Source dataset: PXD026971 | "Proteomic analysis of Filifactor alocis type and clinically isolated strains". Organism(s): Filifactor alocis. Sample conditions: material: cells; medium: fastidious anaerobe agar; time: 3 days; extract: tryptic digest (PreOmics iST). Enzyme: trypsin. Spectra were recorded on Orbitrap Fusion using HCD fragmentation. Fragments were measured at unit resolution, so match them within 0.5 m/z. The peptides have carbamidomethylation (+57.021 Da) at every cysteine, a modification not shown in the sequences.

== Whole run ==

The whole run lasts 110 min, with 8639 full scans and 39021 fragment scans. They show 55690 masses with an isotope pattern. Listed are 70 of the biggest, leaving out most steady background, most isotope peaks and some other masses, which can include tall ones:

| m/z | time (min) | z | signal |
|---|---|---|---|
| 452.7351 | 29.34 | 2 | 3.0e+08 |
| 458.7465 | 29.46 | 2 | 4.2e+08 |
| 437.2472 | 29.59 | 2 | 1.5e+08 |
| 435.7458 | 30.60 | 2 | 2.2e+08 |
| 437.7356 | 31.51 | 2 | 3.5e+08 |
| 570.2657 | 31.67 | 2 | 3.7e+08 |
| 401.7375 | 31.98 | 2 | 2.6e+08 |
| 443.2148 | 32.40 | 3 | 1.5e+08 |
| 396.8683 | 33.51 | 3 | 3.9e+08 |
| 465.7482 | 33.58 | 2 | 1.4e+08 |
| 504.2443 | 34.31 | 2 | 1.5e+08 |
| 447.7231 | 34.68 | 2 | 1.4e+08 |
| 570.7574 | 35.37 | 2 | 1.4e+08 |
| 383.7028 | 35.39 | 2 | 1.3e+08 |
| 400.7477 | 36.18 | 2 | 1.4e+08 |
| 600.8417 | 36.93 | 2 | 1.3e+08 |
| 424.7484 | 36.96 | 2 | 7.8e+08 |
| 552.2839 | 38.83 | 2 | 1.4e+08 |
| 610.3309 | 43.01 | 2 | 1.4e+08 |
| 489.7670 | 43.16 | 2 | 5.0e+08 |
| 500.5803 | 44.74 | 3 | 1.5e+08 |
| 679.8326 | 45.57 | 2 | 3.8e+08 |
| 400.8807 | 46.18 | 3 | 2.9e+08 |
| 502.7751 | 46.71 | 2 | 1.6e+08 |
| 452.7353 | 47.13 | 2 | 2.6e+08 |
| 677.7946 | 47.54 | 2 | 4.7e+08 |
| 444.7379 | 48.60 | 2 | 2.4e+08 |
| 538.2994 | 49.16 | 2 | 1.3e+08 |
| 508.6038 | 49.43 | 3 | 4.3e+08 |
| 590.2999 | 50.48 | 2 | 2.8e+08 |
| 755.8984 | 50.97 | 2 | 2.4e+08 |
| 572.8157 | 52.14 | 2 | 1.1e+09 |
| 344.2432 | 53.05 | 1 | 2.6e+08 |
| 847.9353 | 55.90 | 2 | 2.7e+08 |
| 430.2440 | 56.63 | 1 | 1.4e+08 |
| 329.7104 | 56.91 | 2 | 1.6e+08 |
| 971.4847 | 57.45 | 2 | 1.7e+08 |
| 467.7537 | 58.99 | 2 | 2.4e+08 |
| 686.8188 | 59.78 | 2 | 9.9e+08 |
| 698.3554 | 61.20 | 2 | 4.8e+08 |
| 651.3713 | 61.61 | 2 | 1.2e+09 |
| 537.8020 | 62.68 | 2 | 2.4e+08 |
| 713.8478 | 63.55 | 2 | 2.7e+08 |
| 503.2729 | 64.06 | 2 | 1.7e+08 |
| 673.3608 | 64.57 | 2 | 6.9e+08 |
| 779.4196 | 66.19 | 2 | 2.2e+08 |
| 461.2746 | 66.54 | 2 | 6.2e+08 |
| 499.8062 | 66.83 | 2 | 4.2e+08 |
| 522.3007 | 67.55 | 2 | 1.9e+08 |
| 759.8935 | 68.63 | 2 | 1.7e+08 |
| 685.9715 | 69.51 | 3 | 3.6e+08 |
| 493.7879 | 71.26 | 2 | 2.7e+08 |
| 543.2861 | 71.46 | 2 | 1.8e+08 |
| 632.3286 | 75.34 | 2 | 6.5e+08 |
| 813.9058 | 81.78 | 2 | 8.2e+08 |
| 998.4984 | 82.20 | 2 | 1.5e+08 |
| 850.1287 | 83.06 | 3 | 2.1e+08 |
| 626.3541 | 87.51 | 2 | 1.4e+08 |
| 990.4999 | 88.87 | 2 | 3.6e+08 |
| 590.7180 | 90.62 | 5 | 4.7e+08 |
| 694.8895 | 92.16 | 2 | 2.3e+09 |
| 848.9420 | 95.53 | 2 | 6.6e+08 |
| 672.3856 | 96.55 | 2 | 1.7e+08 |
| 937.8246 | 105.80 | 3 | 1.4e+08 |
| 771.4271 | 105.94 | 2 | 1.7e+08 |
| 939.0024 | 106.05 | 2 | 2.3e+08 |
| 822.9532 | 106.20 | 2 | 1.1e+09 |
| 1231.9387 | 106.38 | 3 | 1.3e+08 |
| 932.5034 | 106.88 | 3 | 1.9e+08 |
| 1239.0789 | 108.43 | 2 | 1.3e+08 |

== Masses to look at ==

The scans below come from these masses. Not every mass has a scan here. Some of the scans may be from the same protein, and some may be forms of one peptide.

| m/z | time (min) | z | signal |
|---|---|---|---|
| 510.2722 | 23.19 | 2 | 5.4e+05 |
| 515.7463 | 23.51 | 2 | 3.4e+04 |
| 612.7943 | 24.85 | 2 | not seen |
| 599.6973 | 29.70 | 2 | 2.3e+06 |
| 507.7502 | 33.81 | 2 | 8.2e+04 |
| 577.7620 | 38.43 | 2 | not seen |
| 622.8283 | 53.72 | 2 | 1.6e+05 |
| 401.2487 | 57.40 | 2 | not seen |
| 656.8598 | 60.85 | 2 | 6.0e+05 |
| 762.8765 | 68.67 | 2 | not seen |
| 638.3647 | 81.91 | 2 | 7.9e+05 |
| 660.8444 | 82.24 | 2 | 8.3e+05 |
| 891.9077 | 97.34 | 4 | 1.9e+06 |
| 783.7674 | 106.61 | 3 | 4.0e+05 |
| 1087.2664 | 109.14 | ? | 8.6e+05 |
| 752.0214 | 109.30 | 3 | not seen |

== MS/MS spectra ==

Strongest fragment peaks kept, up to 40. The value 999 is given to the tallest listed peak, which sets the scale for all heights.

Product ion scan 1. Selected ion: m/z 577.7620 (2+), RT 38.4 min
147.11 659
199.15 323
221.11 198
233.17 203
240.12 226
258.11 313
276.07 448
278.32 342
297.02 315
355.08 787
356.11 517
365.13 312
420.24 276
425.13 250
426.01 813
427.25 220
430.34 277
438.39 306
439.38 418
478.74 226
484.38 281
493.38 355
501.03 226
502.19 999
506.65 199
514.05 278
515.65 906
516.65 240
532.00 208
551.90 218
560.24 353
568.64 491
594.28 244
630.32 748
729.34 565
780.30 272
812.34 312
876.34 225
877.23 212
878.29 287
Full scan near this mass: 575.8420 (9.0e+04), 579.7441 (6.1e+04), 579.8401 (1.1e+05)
What it could be: unidentified

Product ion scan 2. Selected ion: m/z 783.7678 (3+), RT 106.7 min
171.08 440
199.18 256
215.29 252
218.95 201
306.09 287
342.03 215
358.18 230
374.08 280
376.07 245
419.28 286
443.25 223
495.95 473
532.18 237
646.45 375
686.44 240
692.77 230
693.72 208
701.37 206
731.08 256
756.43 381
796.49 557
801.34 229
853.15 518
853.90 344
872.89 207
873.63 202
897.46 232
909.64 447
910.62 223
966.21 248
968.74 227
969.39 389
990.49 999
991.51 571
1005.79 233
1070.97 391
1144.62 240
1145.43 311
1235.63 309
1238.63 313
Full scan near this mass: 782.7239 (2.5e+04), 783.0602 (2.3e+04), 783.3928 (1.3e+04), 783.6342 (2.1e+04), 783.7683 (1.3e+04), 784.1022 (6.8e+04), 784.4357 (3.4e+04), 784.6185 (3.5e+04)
What it could be: {"TGFLLILDEIEDPHNLGALIR": 0.90}
Protein: RNA methyltransferase, TrmH family, group 3 (HMPREF0389_01072, D6GQU7)
Peaks accounted for:
171.08 440 unassigned
199.18 256 unassigned
215.29 252 unassigned
218.95 201 unassigned
306.09 287 b3
342.03 215 unassigned
358.18 230 unassigned
374.08 280 unassigned
376.07 245 unassigned
419.28 286 b4
443.25 223 unassigned
495.95 473 y9++
532.18 237 b5
646.45 375 unassigned
686.44 240 unassigned
692.77 230 unassigned
693.72 208 unassigned
701.37 206 unassigned
731.08 256 unassigned
756.43 381 y7
796.49 557 y14++
801.34 229 unassigned
853.15 518 y15++
853.90 344 unassigned
872.89 207 unassigned
873.63 202 b8
897.46 232 unassigned
909.64 447 y16++
910.62 223 unassigned
966.21 248 y17++ or b18-H2O++
968.74 227 unassigned
969.39 389 unassigned
990.49 999 y9
991.51 571 y9 isotope
1005.79 233 unassigned
1070.97 391 unassigned
1144.62 240 unassigned
1145.43 311 unassigned
1235.63 309 unassigned
1238.63 313 unassigned

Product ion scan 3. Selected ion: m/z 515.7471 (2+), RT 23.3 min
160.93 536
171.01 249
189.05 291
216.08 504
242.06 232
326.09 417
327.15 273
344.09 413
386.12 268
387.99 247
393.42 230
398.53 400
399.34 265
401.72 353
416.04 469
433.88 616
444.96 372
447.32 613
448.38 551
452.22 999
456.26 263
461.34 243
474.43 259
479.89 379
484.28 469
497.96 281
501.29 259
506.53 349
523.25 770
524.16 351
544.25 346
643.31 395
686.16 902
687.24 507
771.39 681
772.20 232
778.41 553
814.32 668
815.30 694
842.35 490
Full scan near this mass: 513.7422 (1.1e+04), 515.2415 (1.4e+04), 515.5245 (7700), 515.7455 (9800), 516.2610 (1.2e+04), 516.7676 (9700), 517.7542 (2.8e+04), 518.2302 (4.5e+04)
What it could be: {"TSAGAVSYM[Oxidation]K": 0.90}
Protein: RNA methyltransferase, TrmH family, group 3 (HMPREF0389_01072, D6GQU7)
Peaks accounted for:
160.93 536 a2
171.01 249 b2-H2O
189.05 291 b2
216.08 504 unassigned
242.06 232 b3-H2O
326.09 417 unassigned
327.15 273 unassigned
344.09 413 unassigned
386.12 268 y7++
387.99 247 b5
393.42 230 unassigned
398.53 400 unassigned
399.34 265 unassigned
401.72 353 unassigned
416.04 469 unassigned
433.88 616 unassigned
444.96 372 unassigned
447.32 613 unassigned
448.38 551 unassigned
452.22 999 unassigned
456.26 263 y9-H2O++
461.34 243 unassigned
474.43 259 unassigned
479.89 379 unassigned
484.28 469 unassigned
497.96 281 unassigned
501.29 259 unassigned
506.53 349 p-H2O++
523.25 770 unassigned
524.16 351 unassigned
544.25 346 y4
643.31 395 y5
686.16 902 unassigned
687.24 507 unassigned
771.39 681 y7
772.20 232 y7 isotope
778.41 553 unassigned
814.32 668 unassigned
815.30 694 unassigned
842.35 490 y8

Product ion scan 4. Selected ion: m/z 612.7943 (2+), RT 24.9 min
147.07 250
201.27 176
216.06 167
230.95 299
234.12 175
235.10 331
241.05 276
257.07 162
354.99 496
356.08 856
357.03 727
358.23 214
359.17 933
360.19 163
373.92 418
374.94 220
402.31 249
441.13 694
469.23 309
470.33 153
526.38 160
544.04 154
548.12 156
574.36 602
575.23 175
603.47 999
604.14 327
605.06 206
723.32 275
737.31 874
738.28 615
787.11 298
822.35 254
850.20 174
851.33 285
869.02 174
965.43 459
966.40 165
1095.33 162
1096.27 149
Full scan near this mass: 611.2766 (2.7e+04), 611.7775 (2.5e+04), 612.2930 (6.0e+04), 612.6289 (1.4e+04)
What it could be: unassigned

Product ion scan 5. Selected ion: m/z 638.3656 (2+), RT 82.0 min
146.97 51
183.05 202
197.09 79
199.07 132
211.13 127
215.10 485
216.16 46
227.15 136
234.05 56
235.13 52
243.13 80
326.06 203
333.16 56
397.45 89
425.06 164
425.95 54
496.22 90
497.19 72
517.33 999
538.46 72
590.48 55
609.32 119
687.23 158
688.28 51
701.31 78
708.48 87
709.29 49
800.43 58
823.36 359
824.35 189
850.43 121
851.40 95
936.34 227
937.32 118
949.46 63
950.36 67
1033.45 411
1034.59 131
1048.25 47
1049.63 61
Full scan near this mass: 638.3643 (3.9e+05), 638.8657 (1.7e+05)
What it could be: {"EIPLDVIYVSK": 0.99}
Protein: RNA methyltransferase, TrmH family, group 3 (HMPREF0389_01072, D6GQU7)
Peaks accounted for:
146.97 51 y1
183.05 202 unassigned
197.09 79 unassigned
199.07 132 unassigned
211.13 127 unassigned
215.10 485 a2
216.16 46 unassigned
227.15 136 unassigned
234.05 56 y2
235.13 52 unassigned
243.13 80 b2
326.06 203 unassigned
333.16 56 y3
397.45 89 unassigned
425.06 164 unassigned
425.95 54 unassigned
496.22 90 y4
497.19 72 unassigned
517.33 999 y9++
538.46 72 unassigned
590.48 55 unassigned
609.32 119 y5
687.23 158 unassigned
688.28 51 unassigned
701.31 78 unassigned
708.48 87 y6
709.29 49 y6 isotope
800.43 58 unassigned
823.36 359 y7
824.35 189 y7 isotope
850.43 121 unassigned
851.40 95 unassigned
936.34 227 y8
937.32 118 y8 isotope
949.46 63 unassigned
950.36 67 unassigned
1033.45 411 y9
1034.59 131 y9 isotope
1048.25 47 unassigned
1049.63 61 unassigned

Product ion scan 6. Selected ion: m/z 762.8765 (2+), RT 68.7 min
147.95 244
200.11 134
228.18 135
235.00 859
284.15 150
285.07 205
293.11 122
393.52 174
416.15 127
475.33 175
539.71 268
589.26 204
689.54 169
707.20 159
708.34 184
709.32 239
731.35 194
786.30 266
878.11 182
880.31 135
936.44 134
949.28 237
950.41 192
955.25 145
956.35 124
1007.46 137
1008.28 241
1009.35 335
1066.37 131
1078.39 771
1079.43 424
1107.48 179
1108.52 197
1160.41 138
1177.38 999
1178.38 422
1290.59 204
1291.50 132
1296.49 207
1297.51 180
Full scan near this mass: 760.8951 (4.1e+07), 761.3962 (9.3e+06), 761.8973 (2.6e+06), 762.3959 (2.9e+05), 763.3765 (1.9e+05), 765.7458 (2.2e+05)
What it could be: {"KEEASQLYEVISE": 0.80, "other": 0.20}
Protein: RQC P-site tRNA stabilizing factor (rqcP, D6GSM4), if the peptide is right
Peaks accounted for:
147.95 244 y1
200.11 134 unassigned
228.18 135 unassigned
235.00 859 y2
284.15 150 unassigned
285.07 205 unassigned
293.11 122 unassigned
393.52 174 unassigned
416.15 127 unassigned
475.33 175 b8++
539.71 268 b9++
589.26 204 b10++
689.54 169 unassigned
707.20 159 unassigned
708.34 184 unassigned
709.32 239 unassigned
731.35 194 unassigned
786.30 266 b7
878.11 182 unassigned
880.31 135 unassigned
936.44 134 unassigned
949.28 237 b8
950.41 192 unassigned
955.25 145 unassigned
956.35 124 unassigned
1007.46 137 unassigned
1008.28 241 unassigned
1009.35 335 unassigned
1066.37 131 unassigned
1078.39 771 b9
1079.43 424 b9 isotope
1107.48 179 unassigned
1108.52 197 unassigned
1160.41 138 b10-NH3
1177.38 999 b10
1178.38 422 b10 isotope
1290.59 204 b11
1291.50 132 b11 isotope
1296.49 207 unassigned
1297.51 180 unassigned

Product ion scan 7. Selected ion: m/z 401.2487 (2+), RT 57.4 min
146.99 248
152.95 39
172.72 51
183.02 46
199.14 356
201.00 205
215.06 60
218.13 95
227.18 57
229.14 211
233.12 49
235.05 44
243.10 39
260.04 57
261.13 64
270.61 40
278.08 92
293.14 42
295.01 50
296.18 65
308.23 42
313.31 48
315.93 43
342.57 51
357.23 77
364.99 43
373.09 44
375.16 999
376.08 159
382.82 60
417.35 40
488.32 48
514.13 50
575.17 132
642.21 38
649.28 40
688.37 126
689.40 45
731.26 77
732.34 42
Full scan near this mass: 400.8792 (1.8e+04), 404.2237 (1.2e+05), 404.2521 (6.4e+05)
What it could be: {"ILSIPMK": 0.99}
Protein: RNA methyltransferase, TrmH family, group 3 (HMPREF0389_01072, D6GQU7)
Peaks accounted for:
146.99 248 y1
152.95 39 unassigned
172.72 51 unassigned
183.02 46 unassigned
199.14 356 a2
201.00 205 unassigned
215.06 60 unassigned
218.13 95 unassigned
227.18 57 b2
229.14 211 unassigned
233.12 49 unassigned
235.05 44 unassigned
243.10 39 unassigned
260.04 57 y2-H2O
261.13 64 y2-NH3
270.61 40 unassigned
278.08 92 y2
293.14 42 unassigned
295.01 50 unassigned
296.18 65 b3-H2O
308.23 42 unassigned
313.31 48 unassigned
315.93 43 unassigned
342.57 51 unassigned
357.23 77 y3-H2O
364.99 43 unassigned
373.09 44 unassigned
375.16 999 y3
376.08 159 y3 isotope
382.82 60 unassigned
417.35 40 unassigned
488.32 48 y4
514.13 50 unassigned
575.17 132 y5
642.21 38 unassigned
649.28 40 unassigned
688.37 126 y6
689.40 45 y6 isotope
731.26 77 unassigned
732.34 42 unassigned

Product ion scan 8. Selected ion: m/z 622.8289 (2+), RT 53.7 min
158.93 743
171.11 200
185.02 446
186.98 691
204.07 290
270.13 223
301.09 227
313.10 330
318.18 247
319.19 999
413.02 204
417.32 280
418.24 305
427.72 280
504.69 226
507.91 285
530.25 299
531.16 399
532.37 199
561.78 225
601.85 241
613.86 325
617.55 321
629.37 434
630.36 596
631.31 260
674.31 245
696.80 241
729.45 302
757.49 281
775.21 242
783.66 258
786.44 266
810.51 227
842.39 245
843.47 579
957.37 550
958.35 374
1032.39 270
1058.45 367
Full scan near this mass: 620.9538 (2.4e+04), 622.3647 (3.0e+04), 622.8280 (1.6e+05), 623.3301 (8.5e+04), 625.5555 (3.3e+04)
What it could be: {"DATNGGVVLVN[Deamidated]GK": 0.90}
Protein: RQC P-site tRNA stabilizing factor (rqcP, D6GSM4)
Peaks accounted for:
158.93 743 a2
171.11 200 unassigned
185.02 446 unassigned
186.98 691 b2
204.07 290 y2
270.13 223 b3-H2O
301.09 227 y3-H2O
313.10 330 unassigned
318.18 247 unassigned
319.19 999 y3
413.02 204 unassigned
417.32 280 unassigned
418.24 305 y4
427.72 280 unassigned
504.69 226 unassigned
507.91 285 unassigned
530.25 299 y11++
531.16 399 y5
532.37 199 unassigned
561.78 225 unassigned
601.85 241 unassigned
613.86 325 p-H2O++
617.55 321 unassigned
629.37 434 unassigned
630.36 596 y6
631.31 260 y6 isotope
674.31 245 unassigned
696.80 241 unassigned
729.45 302 y7
757.49 281 unassigned
775.21 242 unassigned
783.66 258 unassigned
786.44 266 y8
810.51 227 unassigned
842.39 245 unassigned
843.47 579 y9
957.37 550 y10
958.35 374 y10 isotope
1032.39 270 unassigned
1058.45 367 y11

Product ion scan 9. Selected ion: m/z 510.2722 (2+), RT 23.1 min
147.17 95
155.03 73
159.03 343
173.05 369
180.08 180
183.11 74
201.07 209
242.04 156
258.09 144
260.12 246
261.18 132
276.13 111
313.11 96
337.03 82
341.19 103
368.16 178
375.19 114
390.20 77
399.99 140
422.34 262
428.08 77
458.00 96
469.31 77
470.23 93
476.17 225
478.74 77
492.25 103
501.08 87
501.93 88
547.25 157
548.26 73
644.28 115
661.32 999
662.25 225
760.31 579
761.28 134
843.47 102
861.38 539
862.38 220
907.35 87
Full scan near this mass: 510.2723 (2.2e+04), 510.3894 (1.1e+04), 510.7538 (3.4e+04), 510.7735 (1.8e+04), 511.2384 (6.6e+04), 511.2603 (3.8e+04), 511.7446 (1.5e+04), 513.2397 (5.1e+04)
What it could be: {"SATVNATVEK": 0.99}
Protein: RNA methyltransferase, TrmH family, group 3 (HMPREF0389_01072, D6GQU7)
Peaks accounted for:
147.17 95 y1
155.03 73 unassigned
159.03 343 b2
173.05 369 unassigned
180.08 180 unassigned
183.11 74 unassigned
201.07 209 unassigned
242.04 156 b3-H2O
258.09 144 y2-H2O
260.12 246 b3
261.18 132 unassigned
276.13 111 y2
313.11 96 unassigned
337.03 82 unassigned
341.19 103 b4-H2O
368.16 178 unassigned
375.19 114 y3
390.20 77 unassigned
399.99 140 unassigned
422.34 262 y8-H2O++
428.08 77 unassigned
458.00 96 unassigned
469.31 77 unassigned
470.23 93 unassigned
476.17 225 y4
478.74 77 unassigned
492.25 103 unassigned
501.08 87 p-H2O++
501.93 88 unassigned
547.25 157 y5
548.26 73 y5 isotope
644.28 115 y6-NH3
661.32 999 y6
662.25 225 y6 isotope
760.31 579 y7
761.28 134 y7 isotope
843.47 102 unassigned
861.38 539 y8
862.38 220 y8 isotope
907.35 87 unassigned

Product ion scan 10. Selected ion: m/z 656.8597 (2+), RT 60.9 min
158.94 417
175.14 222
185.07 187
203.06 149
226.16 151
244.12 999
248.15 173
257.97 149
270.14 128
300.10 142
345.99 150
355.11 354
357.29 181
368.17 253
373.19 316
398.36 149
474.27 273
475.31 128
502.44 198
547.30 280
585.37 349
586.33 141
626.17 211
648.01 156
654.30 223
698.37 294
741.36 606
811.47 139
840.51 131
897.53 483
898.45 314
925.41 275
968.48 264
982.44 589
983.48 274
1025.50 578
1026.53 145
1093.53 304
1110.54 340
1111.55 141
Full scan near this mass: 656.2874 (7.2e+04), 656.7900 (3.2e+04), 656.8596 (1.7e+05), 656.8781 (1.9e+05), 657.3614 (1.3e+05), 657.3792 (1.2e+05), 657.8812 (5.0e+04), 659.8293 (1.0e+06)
What it could be: {"SAEGAGVDGVILPK": 0.99}
Protein: RNA methyltransferase, TrmH family, group 3 (HMPREF0389_01072, D6GQU7)
Peaks accounted for:
158.94 417 b2
175.14 222 unassigned
185.07 187 unassigned
203.06 149 unassigned
226.16 151 y2-H2O
244.12 999 y2
248.15 173 unassigned
257.97 149 unassigned
270.14 128 b3-H2O
300.10 142 unassigned
345.99 150 unassigned
355.11 354 unassigned
357.29 181 y3
368.17 253 unassigned
373.19 316 unassigned
398.36 149 unassigned
474.27 273 unassigned
475.31 128 unassigned
502.44 198 unassigned
547.30 280 unassigned
585.37 349 unassigned
586.33 141 unassigned
626.17 211 unassigned
648.01 156 p-H2O++
654.30 223 unassigned
698.37 294 unassigned
741.36 606 y7
811.47 139 unassigned
840.51 131 y8
897.53 483 y9
898.45 314 y9 isotope
925.41 275 unassigned
968.48 264 y10
982.44 589 unassigned
983.48 274 unassigned
1025.50 578 y11
1026.53 145 y11 isotope
1093.53 304 unassigned
1110.54 340 unassigned
1111.55 141 unassigned

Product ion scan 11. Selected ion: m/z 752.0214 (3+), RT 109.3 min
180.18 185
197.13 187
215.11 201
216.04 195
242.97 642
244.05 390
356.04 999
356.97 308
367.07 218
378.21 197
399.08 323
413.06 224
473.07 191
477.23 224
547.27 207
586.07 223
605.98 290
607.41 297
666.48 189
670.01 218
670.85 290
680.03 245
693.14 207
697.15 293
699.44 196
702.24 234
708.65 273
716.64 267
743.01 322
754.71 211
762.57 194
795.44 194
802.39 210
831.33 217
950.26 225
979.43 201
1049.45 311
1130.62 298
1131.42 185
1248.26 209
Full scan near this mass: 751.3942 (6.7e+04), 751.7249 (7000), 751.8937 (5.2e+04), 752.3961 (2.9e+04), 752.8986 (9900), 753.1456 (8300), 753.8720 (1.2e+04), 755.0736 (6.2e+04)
What it could be: no reliable match

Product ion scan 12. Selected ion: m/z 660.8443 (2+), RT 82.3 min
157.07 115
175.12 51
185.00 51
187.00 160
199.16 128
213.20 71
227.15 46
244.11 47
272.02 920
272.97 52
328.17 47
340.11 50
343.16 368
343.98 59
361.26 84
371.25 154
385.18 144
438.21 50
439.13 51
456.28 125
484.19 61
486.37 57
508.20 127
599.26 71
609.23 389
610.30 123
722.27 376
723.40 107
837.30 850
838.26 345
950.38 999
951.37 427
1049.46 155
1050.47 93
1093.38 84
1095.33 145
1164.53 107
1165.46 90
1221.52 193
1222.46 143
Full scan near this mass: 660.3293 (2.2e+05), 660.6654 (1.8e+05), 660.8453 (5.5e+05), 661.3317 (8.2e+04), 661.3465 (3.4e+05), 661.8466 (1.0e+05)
What it could be: {"VGDVLDITFGER": 0.99}
Protein: RQC P-site tRNA stabilizing factor (rqcP, D6GSM4)
Peaks accounted for:
157.07 115 b2 or y1-H2O
175.12 51 y1
185.00 51 unassigned
187.00 160 unassigned
199.16 128 unassigned
213.20 71 unassigned
227.15 46 unassigned
244.11 47 a3
272.02 920 b3
272.97 52 unassigned
328.17 47 unassigned
340.11 50 unassigned
343.16 368 a4
343.98 59 unassigned
361.26 84 y3
371.25 154 b4
385.18 144 unassigned
438.21 50 unassigned
439.13 51 unassigned
456.28 125 a5
484.19 61 b5
486.37 57 unassigned
508.20 127 y4
599.26 71 b6
609.23 389 y5
610.30 123 y5 isotope
722.27 376 y6
723.40 107 y6 isotope
837.30 850 y7
838.26 345 y7 isotope
950.38 999 y8
951.37 427 y8 isotope
1049.46 155 y9
1050.47 93 y9 isotope
1093.38 84 unassigned
1095.33 145 unassigned
1164.53 107 y10
1165.46 90 y10 isotope
1221.52 193 y11
1222.46 143 y11 isotope

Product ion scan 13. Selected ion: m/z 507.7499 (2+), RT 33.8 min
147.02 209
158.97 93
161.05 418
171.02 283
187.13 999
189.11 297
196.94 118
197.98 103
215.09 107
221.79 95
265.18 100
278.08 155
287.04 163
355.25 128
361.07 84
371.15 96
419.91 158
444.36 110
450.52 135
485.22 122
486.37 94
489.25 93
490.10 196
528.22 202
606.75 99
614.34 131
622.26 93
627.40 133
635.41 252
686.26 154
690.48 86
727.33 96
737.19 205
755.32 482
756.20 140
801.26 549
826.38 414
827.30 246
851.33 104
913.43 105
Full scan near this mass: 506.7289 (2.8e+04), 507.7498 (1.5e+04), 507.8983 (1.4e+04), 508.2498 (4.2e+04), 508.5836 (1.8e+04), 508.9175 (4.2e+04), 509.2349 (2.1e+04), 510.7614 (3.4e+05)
Against scan 3, this peptide measures about 15.99 Da lighter. The peaks in common include scan 3's b2. Moved by the same mass: that scan's y4 to 528.22, y5 to 627.40, y7 to 755.32, y8 to 826.38.
What it could be: {"TSAGAVSYMK": 0.99}
Protein: RNA methyltransferase, TrmH family, group 3 (HMPREF0389_01072, D6GQU7)
Peaks accounted for:
147.02 209 y1
158.97 93 unassigned
161.05 418 a2
171.02 283 b2-H2O
187.13 999 unassigned
189.11 297 b2
196.94 118 unassigned
197.98 103 unassigned
215.09 107 unassigned
221.79 95 unassigned
265.18 100 unassigned
278.08 155 y2
287.04 163 unassigned
355.25 128 unassigned
361.07 84 unassigned
371.15 96 unassigned
419.91 158 unassigned
444.36 110 unassigned
450.52 135 unassigned
485.22 122 unassigned
486.37 94 unassigned
489.25 93 unassigned
490.10 196 unassigned
528.22 202 y4
606.75 99 unassigned
614.34 131 unassigned
622.26 93 unassigned
627.40 133 y5
635.41 252 unassigned
686.26 154 unassigned
690.48 86 unassigned
727.33 96 unassigned
737.19 205 unassigned
755.32 482 y7
756.20 140 y7 isotope
801.26 549 unassigned
826.38 414 y8
827.30 246 y8 isotope
851.33 104 unassigned
913.43 105 y9

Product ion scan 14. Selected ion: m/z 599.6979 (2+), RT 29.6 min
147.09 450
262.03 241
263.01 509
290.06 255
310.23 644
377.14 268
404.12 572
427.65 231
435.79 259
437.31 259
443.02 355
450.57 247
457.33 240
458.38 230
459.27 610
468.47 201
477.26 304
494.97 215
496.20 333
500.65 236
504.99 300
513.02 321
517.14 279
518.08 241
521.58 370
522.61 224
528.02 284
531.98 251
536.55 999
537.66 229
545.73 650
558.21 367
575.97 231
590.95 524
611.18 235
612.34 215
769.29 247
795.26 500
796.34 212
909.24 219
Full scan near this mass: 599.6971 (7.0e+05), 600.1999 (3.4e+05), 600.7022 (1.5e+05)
What it could be: no peptide assigned

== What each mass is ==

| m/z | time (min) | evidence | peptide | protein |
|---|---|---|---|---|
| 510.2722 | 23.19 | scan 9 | SATVNATVEK | RNA methyltransferase, TrmH family, group 3 (D6GQU7) |
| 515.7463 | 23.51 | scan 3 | TSAGAVSYM[Oxidation]K | RNA methyltransferase, TrmH family, group 3 (D6GQU7) |
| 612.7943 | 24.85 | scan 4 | unassigned | - |
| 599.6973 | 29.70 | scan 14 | unassigned | - |
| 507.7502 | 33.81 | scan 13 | TSAGAVSYMK | RNA methyltransferase, TrmH family, group 3 (D6GQU7) |
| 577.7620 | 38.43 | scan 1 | unassigned | - |
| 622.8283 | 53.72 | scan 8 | DATNGGVVLVN[Deamidated]GK | rqcP |
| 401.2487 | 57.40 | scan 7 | ILSIPMK | RNA methyltransferase, TrmH family, group 3 (D6GQU7) |
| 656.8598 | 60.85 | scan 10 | SAEGAGVDGVILPK | RNA methyltransferase, TrmH family, group 3 (D6GQU7) |
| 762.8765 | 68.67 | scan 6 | KEEASQLYEVISE (uncertain) | rqcP, if the peptide is right |
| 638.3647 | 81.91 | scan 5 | EIPLDVIYVSK | RNA methyltransferase, TrmH family, group 3 (D6GQU7) |
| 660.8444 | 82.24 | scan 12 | VGDVLDITFGER | rqcP |
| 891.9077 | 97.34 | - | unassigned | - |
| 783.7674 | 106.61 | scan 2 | TGFLLILDEIEDPHNLGALIR | RNA methyltransferase, TrmH family, group 3 (D6GQU7) |
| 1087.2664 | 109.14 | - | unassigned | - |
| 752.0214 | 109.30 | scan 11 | unassigned | - |

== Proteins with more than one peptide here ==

- Scans 2, 3, 5, 7, 9, 10 and 13: 6 peptides of RNA methyltransferase, TrmH family, group 3 (HMPREF0389_01072, D6GQU7). These scans cover residues 16-26, 92-126, 129-148 and 210-216 of its 242 residues.
- Scans 8 and 12: 2 peptides of RQC P-site tRNA stabilizing factor (rqcP, D6GSM4). These scans cover residues 21-33 and 43-54 of its 81 residues. Scan 6 may belong here too.